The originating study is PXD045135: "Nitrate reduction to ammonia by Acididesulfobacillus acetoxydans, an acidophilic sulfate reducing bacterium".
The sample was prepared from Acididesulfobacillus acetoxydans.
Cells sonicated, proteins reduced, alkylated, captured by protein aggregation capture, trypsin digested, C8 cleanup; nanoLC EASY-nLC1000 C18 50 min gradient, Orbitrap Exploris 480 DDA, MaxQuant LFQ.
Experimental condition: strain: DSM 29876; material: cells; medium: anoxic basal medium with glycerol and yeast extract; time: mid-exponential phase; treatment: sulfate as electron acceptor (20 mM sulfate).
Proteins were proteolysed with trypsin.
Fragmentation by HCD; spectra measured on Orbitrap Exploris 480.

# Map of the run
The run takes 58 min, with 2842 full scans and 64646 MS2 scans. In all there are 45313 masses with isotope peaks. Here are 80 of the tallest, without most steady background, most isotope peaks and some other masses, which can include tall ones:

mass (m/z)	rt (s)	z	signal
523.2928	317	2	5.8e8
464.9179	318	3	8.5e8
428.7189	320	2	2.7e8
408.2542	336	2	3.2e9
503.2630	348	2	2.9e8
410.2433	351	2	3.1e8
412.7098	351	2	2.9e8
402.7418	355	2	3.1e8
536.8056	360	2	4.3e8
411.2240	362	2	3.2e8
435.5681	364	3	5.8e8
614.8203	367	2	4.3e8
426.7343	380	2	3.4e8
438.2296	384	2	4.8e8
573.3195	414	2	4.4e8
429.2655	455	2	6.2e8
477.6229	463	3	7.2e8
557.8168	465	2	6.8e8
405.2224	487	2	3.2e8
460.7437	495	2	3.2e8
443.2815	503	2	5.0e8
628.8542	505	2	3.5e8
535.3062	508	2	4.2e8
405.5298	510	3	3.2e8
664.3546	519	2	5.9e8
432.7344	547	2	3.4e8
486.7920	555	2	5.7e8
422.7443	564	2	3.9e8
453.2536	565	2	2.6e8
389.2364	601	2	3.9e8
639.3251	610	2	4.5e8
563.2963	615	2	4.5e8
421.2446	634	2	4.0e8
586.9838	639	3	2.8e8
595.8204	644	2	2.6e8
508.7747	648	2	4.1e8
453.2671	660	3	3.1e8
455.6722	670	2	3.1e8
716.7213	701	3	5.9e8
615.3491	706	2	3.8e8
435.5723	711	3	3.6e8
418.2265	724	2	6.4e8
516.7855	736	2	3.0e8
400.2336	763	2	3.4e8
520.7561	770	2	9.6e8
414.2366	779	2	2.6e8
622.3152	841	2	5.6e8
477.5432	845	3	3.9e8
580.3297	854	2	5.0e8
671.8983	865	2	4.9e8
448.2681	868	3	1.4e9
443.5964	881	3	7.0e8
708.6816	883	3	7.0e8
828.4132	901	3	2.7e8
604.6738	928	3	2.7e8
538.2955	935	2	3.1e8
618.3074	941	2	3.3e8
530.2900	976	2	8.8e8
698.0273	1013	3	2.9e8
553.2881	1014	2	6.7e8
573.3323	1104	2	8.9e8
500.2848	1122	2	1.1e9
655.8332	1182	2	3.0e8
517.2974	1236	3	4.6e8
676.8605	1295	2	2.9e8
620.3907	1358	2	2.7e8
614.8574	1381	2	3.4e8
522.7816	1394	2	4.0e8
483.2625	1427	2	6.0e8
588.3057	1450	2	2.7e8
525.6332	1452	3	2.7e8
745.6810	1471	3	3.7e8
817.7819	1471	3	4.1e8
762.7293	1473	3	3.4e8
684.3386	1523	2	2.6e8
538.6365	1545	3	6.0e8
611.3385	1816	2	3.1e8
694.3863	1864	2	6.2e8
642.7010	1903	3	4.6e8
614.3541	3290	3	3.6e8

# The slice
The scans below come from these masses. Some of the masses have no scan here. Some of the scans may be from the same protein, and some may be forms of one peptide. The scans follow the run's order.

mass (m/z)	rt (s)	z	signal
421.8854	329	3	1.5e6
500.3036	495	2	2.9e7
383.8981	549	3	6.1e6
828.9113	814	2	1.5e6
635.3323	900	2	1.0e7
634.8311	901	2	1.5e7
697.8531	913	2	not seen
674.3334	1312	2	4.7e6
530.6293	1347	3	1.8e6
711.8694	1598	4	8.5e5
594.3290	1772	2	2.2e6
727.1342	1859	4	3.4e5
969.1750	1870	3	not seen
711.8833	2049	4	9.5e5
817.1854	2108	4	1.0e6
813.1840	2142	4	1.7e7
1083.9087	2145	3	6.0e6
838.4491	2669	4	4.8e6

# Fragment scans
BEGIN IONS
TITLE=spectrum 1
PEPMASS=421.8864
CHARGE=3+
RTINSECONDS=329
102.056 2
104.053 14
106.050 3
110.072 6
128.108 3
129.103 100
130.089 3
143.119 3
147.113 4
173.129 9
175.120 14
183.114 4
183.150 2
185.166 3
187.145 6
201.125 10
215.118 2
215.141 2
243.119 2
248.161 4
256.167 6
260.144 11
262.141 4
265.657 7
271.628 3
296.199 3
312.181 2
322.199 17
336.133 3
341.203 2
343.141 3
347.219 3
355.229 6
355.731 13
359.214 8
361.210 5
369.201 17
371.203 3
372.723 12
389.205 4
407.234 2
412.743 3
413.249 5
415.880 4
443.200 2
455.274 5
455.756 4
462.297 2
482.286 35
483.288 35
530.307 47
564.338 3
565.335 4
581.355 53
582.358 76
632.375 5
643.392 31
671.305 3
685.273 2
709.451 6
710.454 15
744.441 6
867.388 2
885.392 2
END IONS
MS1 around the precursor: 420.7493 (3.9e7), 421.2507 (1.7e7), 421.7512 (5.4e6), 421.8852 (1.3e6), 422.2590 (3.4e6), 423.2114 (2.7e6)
Potential peptides:
* ESHPHDVTITK [0.90]
Source protein: Inosine-5'-monophosphate dehydrogenase (guaB, A0A8S0VY11)
Peak labels: y_1 = 147.113 | y_2 = 248.161 | y_4 = 462.297 | y_8(2+) = 455.756 | y_1-H2O = 129.103 | y_1-NH3 = 130.089 | b_3-H2O = 336.133 | b_6-H2O = 685.273 | b_6-H2O(2+) = 343.141 | b_8-H2O = 885.392 | b_8-H2O(2+) = 443.200 | a_1 = 102.056 | parent-H2O(3+) = 415.880 | imm H = 110.072
Another precursor seems to contribute: MKVLGHR, charge 2, m/z 420.75; its peaks: y_1 = 175.120 | b_2 = 260.144 | y_2 = 312.181 | b_3 = 359.214 | y_3 = 369.201 | y_4 = 482.286 | y_5 = 581.355 | y_6 = 709.451

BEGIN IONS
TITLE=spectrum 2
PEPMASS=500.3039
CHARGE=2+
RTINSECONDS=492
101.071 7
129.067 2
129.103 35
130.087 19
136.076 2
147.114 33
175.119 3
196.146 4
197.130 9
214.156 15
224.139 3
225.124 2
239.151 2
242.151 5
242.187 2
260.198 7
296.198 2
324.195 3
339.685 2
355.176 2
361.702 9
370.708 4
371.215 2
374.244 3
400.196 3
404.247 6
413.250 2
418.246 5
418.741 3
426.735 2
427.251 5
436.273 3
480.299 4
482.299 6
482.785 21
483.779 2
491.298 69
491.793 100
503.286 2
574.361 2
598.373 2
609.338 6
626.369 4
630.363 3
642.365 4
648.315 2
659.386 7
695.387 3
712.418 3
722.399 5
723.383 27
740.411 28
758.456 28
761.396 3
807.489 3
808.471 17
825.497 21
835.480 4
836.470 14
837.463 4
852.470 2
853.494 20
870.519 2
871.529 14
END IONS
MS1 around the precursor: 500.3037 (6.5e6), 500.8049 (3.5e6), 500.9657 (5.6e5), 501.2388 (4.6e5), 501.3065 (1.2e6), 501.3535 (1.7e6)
Potential peptides:
* QLVRENLK [0.99]
Source protein: Citrate lyase beta subunit-like (DEACI_2824, A0A8S0XZ75)
Peak labels: y_1 = 147.114 | y_2 = 260.198 | y_3 = 374.244 | y_4 = 503.286 | y_5 = 659.386 | y_6 = 758.456 | y_7(2+) = 436.273 | b_2 = 242.151 | b_5 = 626.369 | b_6 = 740.411 | b_6(2+) = 370.708 | b_7 = 853.494 | b_7(2+) = 427.251 | y_1-H2O = 129.103 | y_1-NH3 = 130.087 | y_2-H2O = 242.187 | y_5-NH3 = 642.365 | y_6-NH3(2+) = 371.215 | b_2-H2O = 224.139 | b_2-NH3 = 225.124 | b_3-NH3 = 324.195 | b_4-NH3 = 480.299 | b_5-NH3 = 609.338 | b_6-H2O = 722.399 | b_6-NH3 = 723.383 | b_6-H2O(2+) = 361.702 | b_7-H2O = 835.480 | b_7-NH3 = 836.470 | b_7-H2O(2+) = 418.246 | b_7-NH3(2+) = 418.741 | a_1 = 101.071 | a_2 = 214.156 | a_5 = 598.373 | a_6 = 712.418 | a_7 = 825.497 | parent-H2O(2+) = 491.298 | parent-NH3(2+) = 491.793 | internal REN = 400.196

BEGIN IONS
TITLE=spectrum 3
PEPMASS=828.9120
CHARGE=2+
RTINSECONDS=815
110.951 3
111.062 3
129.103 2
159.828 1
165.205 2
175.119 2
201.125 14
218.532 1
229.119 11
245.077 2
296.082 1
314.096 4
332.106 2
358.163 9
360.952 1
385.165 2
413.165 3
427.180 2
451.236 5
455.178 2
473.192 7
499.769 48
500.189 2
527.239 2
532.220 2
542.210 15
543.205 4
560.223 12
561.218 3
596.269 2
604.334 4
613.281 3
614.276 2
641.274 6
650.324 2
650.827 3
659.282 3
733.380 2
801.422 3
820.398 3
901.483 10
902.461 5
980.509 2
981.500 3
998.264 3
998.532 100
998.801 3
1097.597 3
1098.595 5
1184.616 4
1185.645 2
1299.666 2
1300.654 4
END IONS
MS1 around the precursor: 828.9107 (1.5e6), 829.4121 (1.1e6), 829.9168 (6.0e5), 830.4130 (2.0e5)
Potential peptides:
* DLEDSVPPAEKETAR [0.99]
Source protein: Citrate lyase beta subunit-like (DEACI_2824, A0A8S0XZ75)
Peak labels: y_1 = 175.119 | y_5 = 604.334 | y_6 = 733.380 | y_8 = 901.483 | y_8(2+) = 451.236 | y_9 = 998.532 | y_9(2+) = 499.769 | y_10 = 1097.597 | y_11 = 1184.616 | y_12 = 1299.666 | y_12(2+) = 650.324 | b_2 = 229.119 | b_3 = 358.163 | b_4 = 473.192 | b_5 = 560.223 | b_6 = 659.282 | y_9-H2O = 980.509 | y_9-NH3 = 981.500 | b_4-H2O = 455.178 | b_5-H2O = 542.210 | b_6-H2O = 641.274 | a_2 = 201.125 | parent-NH3(2+) = 820.398 | internal ED = 245.077

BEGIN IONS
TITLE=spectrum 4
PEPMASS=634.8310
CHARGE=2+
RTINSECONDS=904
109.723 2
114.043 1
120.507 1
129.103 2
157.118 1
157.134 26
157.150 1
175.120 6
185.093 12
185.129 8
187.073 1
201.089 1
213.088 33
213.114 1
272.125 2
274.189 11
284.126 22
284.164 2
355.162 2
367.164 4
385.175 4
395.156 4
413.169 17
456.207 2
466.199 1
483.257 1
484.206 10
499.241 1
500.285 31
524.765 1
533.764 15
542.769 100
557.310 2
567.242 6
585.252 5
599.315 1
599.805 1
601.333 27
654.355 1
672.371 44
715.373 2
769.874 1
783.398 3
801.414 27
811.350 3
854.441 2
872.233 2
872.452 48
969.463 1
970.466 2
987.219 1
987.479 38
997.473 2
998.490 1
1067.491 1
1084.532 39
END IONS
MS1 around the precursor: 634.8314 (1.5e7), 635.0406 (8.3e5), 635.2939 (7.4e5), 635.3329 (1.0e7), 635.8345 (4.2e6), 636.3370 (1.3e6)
Potential peptides:
* AIPDAEATPEVR [0.99]
Source protein: Alkylhydroperoxidase AhpD core domain protein (DEACI_0535, A0A8S0VW17)
Peak labels: y_1 = 175.120 | y_2 = 274.189 | y_4 = 500.285 | y_5 = 601.333 | y_6 = 672.371 | y_7 = 801.414 | y_8 = 872.452 | y_9 = 987.479 | y_10 = 1084.532 | y_10(2+) = 542.769 | y_11(2+) = 599.315 | b_2 = 185.129 | y_4-NH3 = 483.257 | y_6-H2O = 654.355 | y_7-H2O = 783.398 | y_8-H2O = 854.441 | y_9-H2O = 969.463 | y_10-H2O(2+) = 533.764 | a_2 = 157.134 | internal PD-CO = 185.093 | internal DA = 187.073 | internal AE = 201.089 | internal PD = 213.088 | internal AEA = 272.125 | internal PDA = 284.126 | internal PDAE = 413.169 | internal PDAEA = 484.206 | internal PDAEAT = 585.252

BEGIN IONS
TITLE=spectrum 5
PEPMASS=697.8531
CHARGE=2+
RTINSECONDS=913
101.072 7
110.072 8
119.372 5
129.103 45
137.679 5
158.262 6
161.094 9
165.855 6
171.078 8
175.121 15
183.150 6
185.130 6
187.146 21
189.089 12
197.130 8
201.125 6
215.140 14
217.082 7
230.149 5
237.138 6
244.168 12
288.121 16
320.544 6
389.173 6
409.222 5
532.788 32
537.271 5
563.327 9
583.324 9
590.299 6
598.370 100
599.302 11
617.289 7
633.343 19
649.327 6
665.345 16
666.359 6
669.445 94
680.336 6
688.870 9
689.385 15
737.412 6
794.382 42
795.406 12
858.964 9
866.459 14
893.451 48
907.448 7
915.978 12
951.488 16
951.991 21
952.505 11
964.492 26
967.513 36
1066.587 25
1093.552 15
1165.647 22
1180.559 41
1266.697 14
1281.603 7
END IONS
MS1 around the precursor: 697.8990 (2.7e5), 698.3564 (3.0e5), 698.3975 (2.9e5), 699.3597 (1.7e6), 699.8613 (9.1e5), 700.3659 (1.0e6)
Potential peptides:
* LTSEAVEQQYAR [0.99]
Source protein: Citrate lyase beta subunit-like (DEACI_2824, A0A8S0XZ75)
Peak labels: y_1 = 175.121 | y_3 = 409.222 | y_4 = 537.271 | y_5 = 665.345 | y_6 = 794.382 | y_7 = 893.451 | y_8 = 964.492 | y_10 = 1180.559 | y_11 = 1281.603 | b_2 = 215.140 | y_6-NH3(2+) = 389.173 | b_2-H2O = 197.130 | a_2 = 187.146 | internal SEA = 288.121 | imm Q = 101.072
Another precursor seems to contribute: KTVVTGVEMFRK, charge 2, m/z 697.90; its peaks: b_2 = 230.149 | y_7 = 866.459 | y_8 = 967.513 | y_10 = 1165.647 | y_11 = 1266.697

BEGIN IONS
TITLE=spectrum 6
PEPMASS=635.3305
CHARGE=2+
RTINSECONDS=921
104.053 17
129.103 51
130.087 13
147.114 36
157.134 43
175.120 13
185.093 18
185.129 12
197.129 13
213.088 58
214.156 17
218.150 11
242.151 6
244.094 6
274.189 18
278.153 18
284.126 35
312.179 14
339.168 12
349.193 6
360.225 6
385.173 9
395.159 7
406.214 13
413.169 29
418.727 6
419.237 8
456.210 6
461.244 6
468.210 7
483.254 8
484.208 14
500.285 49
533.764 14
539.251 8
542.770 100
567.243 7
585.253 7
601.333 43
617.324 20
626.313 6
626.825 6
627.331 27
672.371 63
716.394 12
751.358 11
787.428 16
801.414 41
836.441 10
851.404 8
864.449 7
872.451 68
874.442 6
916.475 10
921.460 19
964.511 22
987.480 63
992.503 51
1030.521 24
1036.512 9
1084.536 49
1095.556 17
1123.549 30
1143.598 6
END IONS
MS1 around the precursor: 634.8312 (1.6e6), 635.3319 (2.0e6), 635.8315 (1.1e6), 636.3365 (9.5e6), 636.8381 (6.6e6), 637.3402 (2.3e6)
Potential peptides:
* VYRGMGSIGAMK [0.95]
Source protein: Inosine-5'-monophosphate dehydrogenase (guaB, A0A8S0VY11)
Peak labels: y_1 = 147.114 | y_2 = 278.153 | y_3 = 349.193 | y_4 = 406.214 | y_9 = 851.404 | b_3 = 419.237 | b_7 = 751.358 | b_8 = 864.449 | b_9 = 921.460 | b_10 = 992.503 | b_11 = 1123.549 | y_1-H2O = 129.103 | y_1-NH3 = 130.087 | a_10 = 964.511 | a_11 = 1095.556 | parent-H2O(2+) = 626.313 | parent-NH3(2+) = 626.825 | imm M = 104.053
Another precursor seems to contribute: AIPDAEATPEVR, charge 2, m/z 634.83; its peaks: y_1 = 175.120 | b_2 = 185.129 | y_2 = 274.189 | y_4 = 500.285 | y_5 = 601.333 | y_6 = 672.371 | y_7 = 801.414 | y_8 = 872.451 | y_9 = 987.480 | y_10 = 1084.536

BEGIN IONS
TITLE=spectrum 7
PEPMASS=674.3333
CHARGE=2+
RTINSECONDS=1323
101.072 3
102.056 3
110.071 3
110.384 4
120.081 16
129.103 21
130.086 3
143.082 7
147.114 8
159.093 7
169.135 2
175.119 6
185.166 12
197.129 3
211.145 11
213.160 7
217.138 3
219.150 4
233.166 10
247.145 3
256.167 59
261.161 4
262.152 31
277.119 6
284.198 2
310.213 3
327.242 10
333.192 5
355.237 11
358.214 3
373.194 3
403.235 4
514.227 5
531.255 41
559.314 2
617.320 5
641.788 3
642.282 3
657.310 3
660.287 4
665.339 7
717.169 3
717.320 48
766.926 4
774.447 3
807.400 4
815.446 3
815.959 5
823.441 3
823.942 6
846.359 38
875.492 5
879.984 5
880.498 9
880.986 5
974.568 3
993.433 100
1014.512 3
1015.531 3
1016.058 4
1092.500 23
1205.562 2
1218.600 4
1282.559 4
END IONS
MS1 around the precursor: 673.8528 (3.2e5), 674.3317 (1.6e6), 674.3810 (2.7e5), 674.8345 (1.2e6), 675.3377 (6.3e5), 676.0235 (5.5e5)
Potential peptides:
* AALVFEGEPGDSR [0.99]
Source protein: Acetyl-coenzyme A synthetase (acsA, A0A8S0W2W4)
Peak labels: y_1 = 175.119 | y_2 = 262.152 | y_5 = 531.255 | y_7 = 717.320 | y_8 = 846.359 | y_9 = 993.433 | y_10 = 1092.500 | b_2 = 143.082 | b_3 = 256.167 | b_4 = 355.237 | y_5-NH3 = 514.227 | y_6-H2O = 642.282 | a_4 = 327.242 | internal LV-CO = 185.166 | internal LV = 213.160 | internal VF-CO = 219.150 | internal VF = 247.145 | internal FE = 277.119 | internal ALV = 284.198 | imm E = 102.056 | imm F = 120.081

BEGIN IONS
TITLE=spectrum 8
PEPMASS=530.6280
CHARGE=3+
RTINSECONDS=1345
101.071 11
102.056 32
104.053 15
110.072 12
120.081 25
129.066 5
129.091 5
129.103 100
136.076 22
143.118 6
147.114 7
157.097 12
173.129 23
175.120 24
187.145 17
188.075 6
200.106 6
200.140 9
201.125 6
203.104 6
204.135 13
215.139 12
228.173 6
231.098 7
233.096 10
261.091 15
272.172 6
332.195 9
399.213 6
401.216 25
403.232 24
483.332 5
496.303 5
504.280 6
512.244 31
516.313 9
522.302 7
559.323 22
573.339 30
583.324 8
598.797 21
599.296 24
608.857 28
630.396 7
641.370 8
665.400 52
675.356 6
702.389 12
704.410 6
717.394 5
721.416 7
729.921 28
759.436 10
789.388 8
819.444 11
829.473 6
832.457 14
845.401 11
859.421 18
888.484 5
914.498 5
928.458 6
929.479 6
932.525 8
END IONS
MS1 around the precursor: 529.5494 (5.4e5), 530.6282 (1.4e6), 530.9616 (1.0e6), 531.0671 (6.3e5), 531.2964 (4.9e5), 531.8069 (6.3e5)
Potential peptides:
* GVVKVFEEEGIAQGK [0.99]
Source protein: Citrate lyase beta subunit-like (DEACI_2824, A0A8S0XZ75)
Peak labels: y_1 = 147.114 | y_2 = 204.135 | y_3 = 332.195 | y_4 = 403.232 | y_5 = 516.313 | y_6 = 573.339 | y_7 = 702.389 | y_13(2+) = 717.394 | b_2 = 157.097 | b_5 = 483.332 | b_6 = 630.396 | b_7 = 759.436 | b_8 = 888.484 | a_2 = 129.103 | a_3 = 228.173 | imm Q = 101.071 | imm E = 102.056 | imm F = 120.081

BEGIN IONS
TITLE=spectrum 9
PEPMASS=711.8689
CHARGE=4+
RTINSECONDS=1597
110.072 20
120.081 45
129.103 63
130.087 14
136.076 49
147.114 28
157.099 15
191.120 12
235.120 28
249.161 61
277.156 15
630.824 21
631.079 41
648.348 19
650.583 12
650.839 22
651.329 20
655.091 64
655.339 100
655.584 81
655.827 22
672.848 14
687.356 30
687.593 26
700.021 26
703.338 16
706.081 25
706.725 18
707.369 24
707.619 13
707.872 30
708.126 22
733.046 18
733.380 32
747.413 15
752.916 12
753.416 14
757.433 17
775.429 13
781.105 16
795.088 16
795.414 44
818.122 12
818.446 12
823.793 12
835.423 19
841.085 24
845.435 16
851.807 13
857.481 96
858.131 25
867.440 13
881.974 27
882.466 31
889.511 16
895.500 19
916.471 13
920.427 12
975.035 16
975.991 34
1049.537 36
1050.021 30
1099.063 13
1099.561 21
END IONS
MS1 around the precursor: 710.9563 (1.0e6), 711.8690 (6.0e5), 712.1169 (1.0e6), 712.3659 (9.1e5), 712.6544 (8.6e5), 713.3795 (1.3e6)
Potential peptides:
* VGAPHSVVFGGFSAESLRDRINDSQAK [0.60]
Source protein: Acetyl-coenzyme A synthetase (acsA, A0A8S0W2W4), if the peptide is right
Peak labels: y_1 = 147.114 | y_15(2+) = 845.435 | y_18(2+) = 975.991 | y_19(2+) = 1049.537 | y_19(3+) = 700.021 | y_20(2+) = 1099.063 | y_20(3+) = 733.046 | y_22(3+) = 795.088 | y_24(4+) = 655.091 | y_25(4+) = 672.848 | b_2 = 157.099 | b_7 = 648.348 | b_8 = 747.413 | y_1-NH3 = 130.087 | a_2 = 129.103 | parent-H2O(4+) = 707.369 | parent-NH3(4+) = 707.619 | imm H = 110.072 | imm F = 120.081 | y_24(4+) iso1 = 655.339 | y_24(4+) iso2 = 655.584 | parent-NH3(4+) iso1 = 707.872 | parent-NH3(4+) iso2 = 708.126 | y_20(3+) iso1 = 733.380 | y_20(2+) iso1 = 1099.561

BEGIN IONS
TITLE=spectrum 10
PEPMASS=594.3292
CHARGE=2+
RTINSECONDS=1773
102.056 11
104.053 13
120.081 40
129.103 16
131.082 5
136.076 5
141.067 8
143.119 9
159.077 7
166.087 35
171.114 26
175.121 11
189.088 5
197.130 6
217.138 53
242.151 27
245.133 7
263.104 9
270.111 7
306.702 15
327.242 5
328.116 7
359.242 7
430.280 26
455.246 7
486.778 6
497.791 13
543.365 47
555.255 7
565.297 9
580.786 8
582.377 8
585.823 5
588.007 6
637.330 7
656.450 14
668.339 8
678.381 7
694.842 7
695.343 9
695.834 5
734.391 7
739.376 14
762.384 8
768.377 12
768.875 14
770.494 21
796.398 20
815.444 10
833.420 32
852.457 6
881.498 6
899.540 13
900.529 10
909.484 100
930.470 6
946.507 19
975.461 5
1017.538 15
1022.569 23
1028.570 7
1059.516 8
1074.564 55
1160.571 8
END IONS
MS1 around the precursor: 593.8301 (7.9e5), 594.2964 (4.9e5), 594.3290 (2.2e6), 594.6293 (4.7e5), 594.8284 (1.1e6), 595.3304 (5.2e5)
Potential peptides:
* IGALARPDDIF [0.99]
Source protein: Acetyl-coenzyme A synthetase (acsA, A0A8S0W2W4)
Peak labels: y_1 = 166.087 | y_6 = 762.384 | y_7 = 833.420 | y_8 = 946.507 | y_9 = 1017.538 | y_10 = 1074.564 | b_2 = 171.114 | b_3 = 242.151 | b_6 = 582.377 | b_9 = 909.484 | b_9(2+) = 455.246 | b_10 = 1022.569 | a_2 = 143.119 | internal PDD = 328.116 | imm F = 120.081

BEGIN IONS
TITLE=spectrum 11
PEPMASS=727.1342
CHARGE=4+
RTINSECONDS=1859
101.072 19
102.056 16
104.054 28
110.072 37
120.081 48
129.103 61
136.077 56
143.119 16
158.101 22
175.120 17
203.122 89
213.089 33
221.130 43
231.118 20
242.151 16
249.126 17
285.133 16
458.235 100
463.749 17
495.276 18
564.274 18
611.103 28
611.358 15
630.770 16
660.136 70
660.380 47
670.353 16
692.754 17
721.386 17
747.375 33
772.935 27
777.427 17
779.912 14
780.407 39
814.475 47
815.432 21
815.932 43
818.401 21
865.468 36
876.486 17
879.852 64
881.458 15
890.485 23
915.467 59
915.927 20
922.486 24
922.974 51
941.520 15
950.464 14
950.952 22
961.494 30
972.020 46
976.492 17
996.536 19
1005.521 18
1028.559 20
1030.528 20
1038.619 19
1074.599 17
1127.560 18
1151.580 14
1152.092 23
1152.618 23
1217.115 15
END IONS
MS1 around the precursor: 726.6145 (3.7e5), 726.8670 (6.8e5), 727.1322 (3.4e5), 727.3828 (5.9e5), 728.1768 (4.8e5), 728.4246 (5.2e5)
Potential peptides:
* MIIHPGQVELANKLYAPDPADVEWAK [0.90]
Source protein: Citrate lyase beta subunit-like (DEACI_2824, A0A8S0XZ75)
Peak labels: y_6 = 747.375 | y_7 = 818.401 | y_8 = 915.467 | y_8(2+) = 458.235 | y_10(2+) = 564.274 | b_4 = 495.276 | b_8 = 876.486 | b_9 = 1005.521 | b_14(2+) = 772.935 | y_1-H2O = 129.103 | imm Q = 101.072 | imm E = 102.056 | imm M = 104.054 | imm H = 110.072 | imm Y = 136.077

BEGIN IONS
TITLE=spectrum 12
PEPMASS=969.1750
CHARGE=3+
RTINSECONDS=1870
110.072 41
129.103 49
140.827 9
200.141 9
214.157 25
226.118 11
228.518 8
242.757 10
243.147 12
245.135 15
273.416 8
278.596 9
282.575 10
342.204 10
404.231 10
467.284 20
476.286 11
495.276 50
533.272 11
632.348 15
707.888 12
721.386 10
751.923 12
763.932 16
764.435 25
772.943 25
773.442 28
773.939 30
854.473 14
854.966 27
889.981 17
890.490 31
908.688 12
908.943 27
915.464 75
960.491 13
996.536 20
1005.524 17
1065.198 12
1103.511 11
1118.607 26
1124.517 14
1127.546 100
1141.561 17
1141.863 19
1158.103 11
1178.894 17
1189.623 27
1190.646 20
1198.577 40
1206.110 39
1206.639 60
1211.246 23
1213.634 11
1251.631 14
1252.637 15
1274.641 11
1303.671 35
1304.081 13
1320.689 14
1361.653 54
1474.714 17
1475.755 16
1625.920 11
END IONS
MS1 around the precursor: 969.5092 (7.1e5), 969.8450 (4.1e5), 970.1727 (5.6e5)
Same neutral mass as scan 11, in a different charge state and at about the same time. Recurring here: that scan's b_4, b_9, b_14(2+) and y_8.
Potential peptides:
* MIIHPGQVELANKLYAPDPADVEWAK [0.99]
Source protein: Citrate lyase beta subunit-like (DEACI_2824, A0A8S0XZ75)
Peak labels: y_3 = 404.231 | y_4 = 533.272 | y_5 = 632.348 | y_8 = 915.464 | y_10 = 1127.546 | y_11 = 1198.577 | y_12 = 1361.653 | y_13 = 1474.714 | y_22(2+) = 1206.110 | y_23(2+) = 1274.641 | b_2 = 245.135 | b_4 = 495.276 | b_9 = 1005.524 | b_10 = 1118.607 | b_11 = 1189.623 | b_12 = 1303.671 | b_14(2+) = 772.943 | b_15(2+) = 854.473 | b_16(2+) = 889.981 | b_23(2+) = 1251.631 | y_1-H2O = 129.103 | y_2-H2O = 200.141 | b_13-NH3(2+) = 707.888 | b_14-H2O(2+) = 763.932 | b_14-NH3(2+) = 764.435 | a_4 = 467.284 | internal NK = 243.147 | internal VEL = 342.204 | internal KLYA = 476.286 | imm H = 110.072 | b_14(2+) iso1 = 773.442 | b_14(2+) iso2 = 773.939 | b_16(2+) iso1 = 890.490

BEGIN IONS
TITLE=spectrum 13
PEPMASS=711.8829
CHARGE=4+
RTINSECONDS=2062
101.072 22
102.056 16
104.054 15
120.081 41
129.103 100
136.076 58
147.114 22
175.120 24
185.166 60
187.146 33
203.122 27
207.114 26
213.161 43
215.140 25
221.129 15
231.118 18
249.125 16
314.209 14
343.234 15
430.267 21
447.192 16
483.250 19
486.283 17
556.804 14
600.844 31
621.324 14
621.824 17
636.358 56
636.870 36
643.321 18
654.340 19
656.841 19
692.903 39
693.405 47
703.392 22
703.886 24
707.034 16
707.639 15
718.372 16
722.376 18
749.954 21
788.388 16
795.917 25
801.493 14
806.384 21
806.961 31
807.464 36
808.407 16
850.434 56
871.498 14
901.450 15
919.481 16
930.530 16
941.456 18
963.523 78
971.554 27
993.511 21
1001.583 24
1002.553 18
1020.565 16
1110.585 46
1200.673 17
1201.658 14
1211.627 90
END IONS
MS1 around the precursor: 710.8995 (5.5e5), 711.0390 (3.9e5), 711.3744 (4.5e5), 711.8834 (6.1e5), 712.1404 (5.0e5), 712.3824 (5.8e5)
Potential peptides:
* MVDTPVYLNAQDILAAQAEIDAKAKR [0.99]
Source protein: Citrate lyase beta subunit-like (DEACI_2824, A0A8S0XZ75)
Peak labels: y_1 = 175.120 | y_7 = 801.493 | y_8 = 930.530 | y_9 = 1001.583 | y_11 = 1200.673 | y_11(2+) = 600.844 | y_12(2+) = 636.358 | y_13(2+) = 692.903 | y_15(2+) = 806.961 | y_18(2+) = 963.523 | b_2 = 231.118 | b_4 = 447.192 | b_6 = 643.321 | b_7 = 806.384 | b_8 = 919.481 | y_10-NH3(2+) = 556.804 | b_8-H2O = 901.450 | a_2 = 203.122 | parent-NH3(4+) = 707.639 | imm Q = 101.072 | imm E = 102.056 | imm M = 104.054 | imm Y = 136.076 | y_13(2+) iso1 = 693.405 | y_15(2+) iso1 = 807.464
Another precursor seems to contribute: VLTFLQEYSPVK, charge 2, m/z 712.40; its peaks: y_1 = 147.114 | b_2 = 213.161 | b_3 = 314.209 | y_3 = 343.234 | y_4 = 430.267 | y_6 = 722.376 | y_7 = 850.434 | y_9 = 1110.585

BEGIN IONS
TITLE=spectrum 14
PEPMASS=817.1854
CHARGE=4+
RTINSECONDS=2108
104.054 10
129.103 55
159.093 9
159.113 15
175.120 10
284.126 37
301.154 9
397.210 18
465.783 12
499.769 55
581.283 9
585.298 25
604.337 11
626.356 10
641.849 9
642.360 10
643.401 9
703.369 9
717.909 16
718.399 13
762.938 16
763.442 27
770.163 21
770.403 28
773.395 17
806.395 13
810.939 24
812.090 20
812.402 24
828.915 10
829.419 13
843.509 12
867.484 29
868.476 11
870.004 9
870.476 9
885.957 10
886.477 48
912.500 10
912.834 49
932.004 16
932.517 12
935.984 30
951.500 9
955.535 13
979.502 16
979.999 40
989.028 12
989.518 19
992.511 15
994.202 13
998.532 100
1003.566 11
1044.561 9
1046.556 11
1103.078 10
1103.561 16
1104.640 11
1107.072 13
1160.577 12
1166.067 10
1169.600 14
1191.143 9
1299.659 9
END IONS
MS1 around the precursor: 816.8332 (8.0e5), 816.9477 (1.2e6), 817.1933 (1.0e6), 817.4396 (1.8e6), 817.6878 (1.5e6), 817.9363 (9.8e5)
Relative to scan 3, this peptide measures about 1608.90 Da heavier. Recurring here: that scan's y_1, y_5, y_9, y_9(2+) and y_12.
Potential peptides:
* M[+15.9949]ISKAPEIPADIITLDLEDSVPPAEKETAR [0.90]
Source protein: Citrate lyase beta subunit-like (DEACI_2824, A0A8S0XZ75)
Peak labels: y_1 = 175.120 | y_5 = 604.337 | y_9 = 998.532 | y_9(2+) = 499.769 | y_12 = 1299.659 | y_15(2+) = 828.915 | y_17(2+) = 935.984 | y_18(2+) = 992.511 | b_7 = 773.395 | b_8 = 886.477 | b_11 = 1169.600 | b_11(2+) = 585.298 | b_12(2+) = 641.849 | b_8-H2O = 868.476 | internal PAD = 284.126 | internal IPAD = 397.210 | imm M = 104.054 | y_15(2+) iso1 = 829.419

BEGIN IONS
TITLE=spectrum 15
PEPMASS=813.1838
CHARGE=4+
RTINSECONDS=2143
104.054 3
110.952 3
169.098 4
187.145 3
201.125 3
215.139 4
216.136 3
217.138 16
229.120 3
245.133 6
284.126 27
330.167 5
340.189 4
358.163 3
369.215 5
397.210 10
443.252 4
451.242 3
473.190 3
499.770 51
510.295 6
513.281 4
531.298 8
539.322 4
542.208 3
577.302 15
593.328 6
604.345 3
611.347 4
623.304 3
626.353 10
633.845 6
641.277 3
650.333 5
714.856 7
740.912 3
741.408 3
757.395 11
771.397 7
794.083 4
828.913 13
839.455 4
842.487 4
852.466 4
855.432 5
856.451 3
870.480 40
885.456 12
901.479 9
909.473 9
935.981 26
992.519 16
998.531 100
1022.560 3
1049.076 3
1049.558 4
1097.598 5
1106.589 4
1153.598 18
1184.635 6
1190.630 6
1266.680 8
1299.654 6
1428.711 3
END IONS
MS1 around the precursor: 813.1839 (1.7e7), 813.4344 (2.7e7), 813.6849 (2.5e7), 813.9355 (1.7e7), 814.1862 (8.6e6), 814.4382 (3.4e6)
Relative to scan 14, the neutral mass is about 16.01 Da lighter. Shared peaks include scan 14's y_5, y_9, y_9(2+), y_12, y_15(2+), y_17(2+) and y_18(2+). Shifted by that mass, divided by the ion's charge: that scan's b_7 to 757.395, b_8 to 870.480, b_11 to 1153.598, b_11(2+) to 577.302, b_12(2+) to 633.845.
Potential peptides:
* MISKAPEIPADIITLDLEDSVPPAEKETAR [0.99]
Source protein: Citrate lyase beta subunit-like (DEACI_2824, A0A8S0XZ75)
Peak labels: y_5 = 604.345 | y_8 = 901.479 | y_8(2+) = 451.242 | y_9 = 998.531 | y_9(2+) = 499.770 | y_10 = 1097.598 | y_11 = 1184.635 | y_12 = 1299.654 | y_12(2+) = 650.333 | y_13 = 1428.711 | y_13(2+) = 714.856 | y_14(2+) = 771.397 | y_15(2+) = 828.913 | y_16(2+) = 885.456 | y_17(2+) = 935.981 | y_18(2+) = 992.519 | y_22(2+) = 1190.630 | y_22(3+) = 794.083 | b_2 = 245.133 | b_5 = 531.298 | b_7 = 757.395 | b_8 = 870.480 | b_11 = 1153.598 | b_11(2+) = 577.302 | b_12 = 1266.680 | b_12(2+) = 633.845 | b_14(2+) = 740.912 | b_8-H2O = 852.466 | a_2 = 217.138 | a_8 = 842.487 | internal AP = 169.098 | internal IT-CO = 187.145 | internal IS = 201.125 | internal IT = 215.139 | internal SK = 216.136 | internal DI = 229.120 | internal PAD = 284.126 | internal TLD = 330.167 | internal PEI = 340.189 | internal DLE = 358.163 | internal IPAD = 397.210 | internal DIIT = 443.252 | internal DLED = 473.190 | internal PADII = 510.295 | internal PADIIT = 611.347 | internal PEIPAD = 623.304 | imm M = 104.054 | b_14(2+) iso1 = 741.408

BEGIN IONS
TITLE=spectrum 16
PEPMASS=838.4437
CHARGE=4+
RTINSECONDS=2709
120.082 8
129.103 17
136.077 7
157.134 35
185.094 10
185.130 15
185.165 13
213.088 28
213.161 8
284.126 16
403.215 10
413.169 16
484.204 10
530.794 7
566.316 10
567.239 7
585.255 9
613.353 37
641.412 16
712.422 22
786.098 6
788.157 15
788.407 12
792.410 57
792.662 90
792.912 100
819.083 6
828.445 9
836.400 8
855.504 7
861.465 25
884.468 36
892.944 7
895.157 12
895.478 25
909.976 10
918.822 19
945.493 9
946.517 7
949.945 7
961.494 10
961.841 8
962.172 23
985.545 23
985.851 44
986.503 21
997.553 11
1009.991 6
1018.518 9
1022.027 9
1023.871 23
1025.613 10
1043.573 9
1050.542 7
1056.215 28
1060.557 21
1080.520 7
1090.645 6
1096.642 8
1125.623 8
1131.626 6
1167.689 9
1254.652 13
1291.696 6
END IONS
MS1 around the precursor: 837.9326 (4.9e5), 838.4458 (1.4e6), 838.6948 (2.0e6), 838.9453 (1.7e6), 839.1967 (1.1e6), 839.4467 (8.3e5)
Potential peptides:
* AIPDAEATPEVRQMFAQLKEQLGDVPLPMR [0.90]
Source protein: Alkylhydroperoxidase AhpD core domain protein (DEACI_0535, A0A8S0VW17)
Peak labels: y_3 = 403.215 | y_5 = 613.353 | y_6 = 712.422 | y_8 = 884.468 | y_9 = 997.553 | y_10 = 1125.623 | y_11 = 1254.652 | y_20(3+) = 786.098 | y_22(2+) = 1291.696 | y_22(3+) = 861.465 | y_23(3+) = 895.157 | y_24(3+) = 918.822 | y_25(3+) = 961.841 | y_27(3+) = 1023.871 | y_28(3+) = 1056.215 | y_28(4+) = 792.410 | b_2 = 185.130 | a_2 = 157.134 | internal PDA = 284.126 | internal PDAE = 413.169 | internal PDAEA = 484.204 | internal PDAEAT = 585.255 | imm F = 120.082 | y_28(4+) iso1 = 792.662 | y_28(4+) iso2 = 792.912 | y_25(3+) iso1 = 962.172
Another precursor seems to contribute: VLSSGKGIGFNAVTEAYEDMIAAGIVDPAKVAR, charge 4, m/z 838.20; its peaks: b_2 = 213.161 | y_6 = 641.412 | y_10 = 1025.613 | b_12 = 1131.626 | y_12 = 1167.689

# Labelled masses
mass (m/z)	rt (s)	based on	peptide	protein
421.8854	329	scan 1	ESHPHDVTITK	guaB
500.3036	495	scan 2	QLVRENLK	Citrate lyase beta subunit-like (A0A8S0XZ75)
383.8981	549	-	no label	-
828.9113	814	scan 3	DLEDSVPPAEKETAR	Citrate lyase beta subunit-like (A0A8S0XZ75)
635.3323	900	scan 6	VYRGMGSIGAMK	guaB
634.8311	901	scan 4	AIPDAEATPEVR	Alkylhydroperoxidase AhpD core domain protein (A0A8S0VW17)
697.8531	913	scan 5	LTSEAVEQQYAR	Citrate lyase beta subunit-like (A0A8S0XZ75)
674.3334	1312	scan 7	AALVFEGEPGDSR	acsA
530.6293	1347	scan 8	GVVKVFEEEGIAQGK	Citrate lyase beta subunit-like (A0A8S0XZ75)
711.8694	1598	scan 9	VGAPHSVVFGGFSAESLRDRINDSQAK (uncertain)	acsA, if the peptide is right
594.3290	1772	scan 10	IGALARPDDIF	acsA
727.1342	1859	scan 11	MIIHPGQVELANKLYAPDPADVEWAK	Citrate lyase beta subunit-like (A0A8S0XZ75)
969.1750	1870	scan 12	MIIHPGQVELANKLYAPDPADVEWAK	Citrate lyase beta subunit-like (A0A8S0XZ75)
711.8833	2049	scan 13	MVDTPVYLNAQDILAAQAEIDAKAKR	Citrate lyase beta subunit-like (A0A8S0XZ75)
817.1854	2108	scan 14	M[+15.9949]ISKAPEIPADIITLDLEDSVPPAEKETAR	Citrate lyase beta subunit-like (A0A8S0XZ75)
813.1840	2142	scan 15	MISKAPEIPADIITLDLEDSVPPAEKETAR	Citrate lyase beta subunit-like (A0A8S0XZ75)
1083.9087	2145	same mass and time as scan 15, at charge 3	MISKAPEIPADIITLDLEDSVPPAEKETAR	Citrate lyase beta subunit-like (A0A8S0XZ75)
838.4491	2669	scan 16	AIPDAEATPEVRQMFAQLKEQLGDVPLPMR	Alkylhydroperoxidase AhpD core domain protein (A0A8S0VW17)

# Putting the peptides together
- Scans 1 and 6: 2 peptides of Inosine-5'-monophosphate dehydrogenase (guaB, A0A8S0VY11). These scans cover residues 383-394 and 466-476 of its 483 residues.
- Scans 2, 3, 5, 8, 11, 12, 13, 14 and 15: 7 peptides of Citrate lyase beta subunit-like (DEACI_2824, A0A8S0XZ75). These scans cover residues 17-54, 165-176, 220-260 and 269-294 of its 294 residues.
- Scans 4 and 16: 2 peptides of Alkylhydroperoxidase AhpD core domain protein (DEACI_0535, A0A8S0VW17). These scans cover residues 6-35 of its 125 residues.
- Scans 7 and 10: 2 peptides of Acetyl-coenzyme A synthetase (acsA, A0A8S0W2W4). These scans cover residues 96-108 and 587-597 of its 647 residues. Scan 9 may belong here too.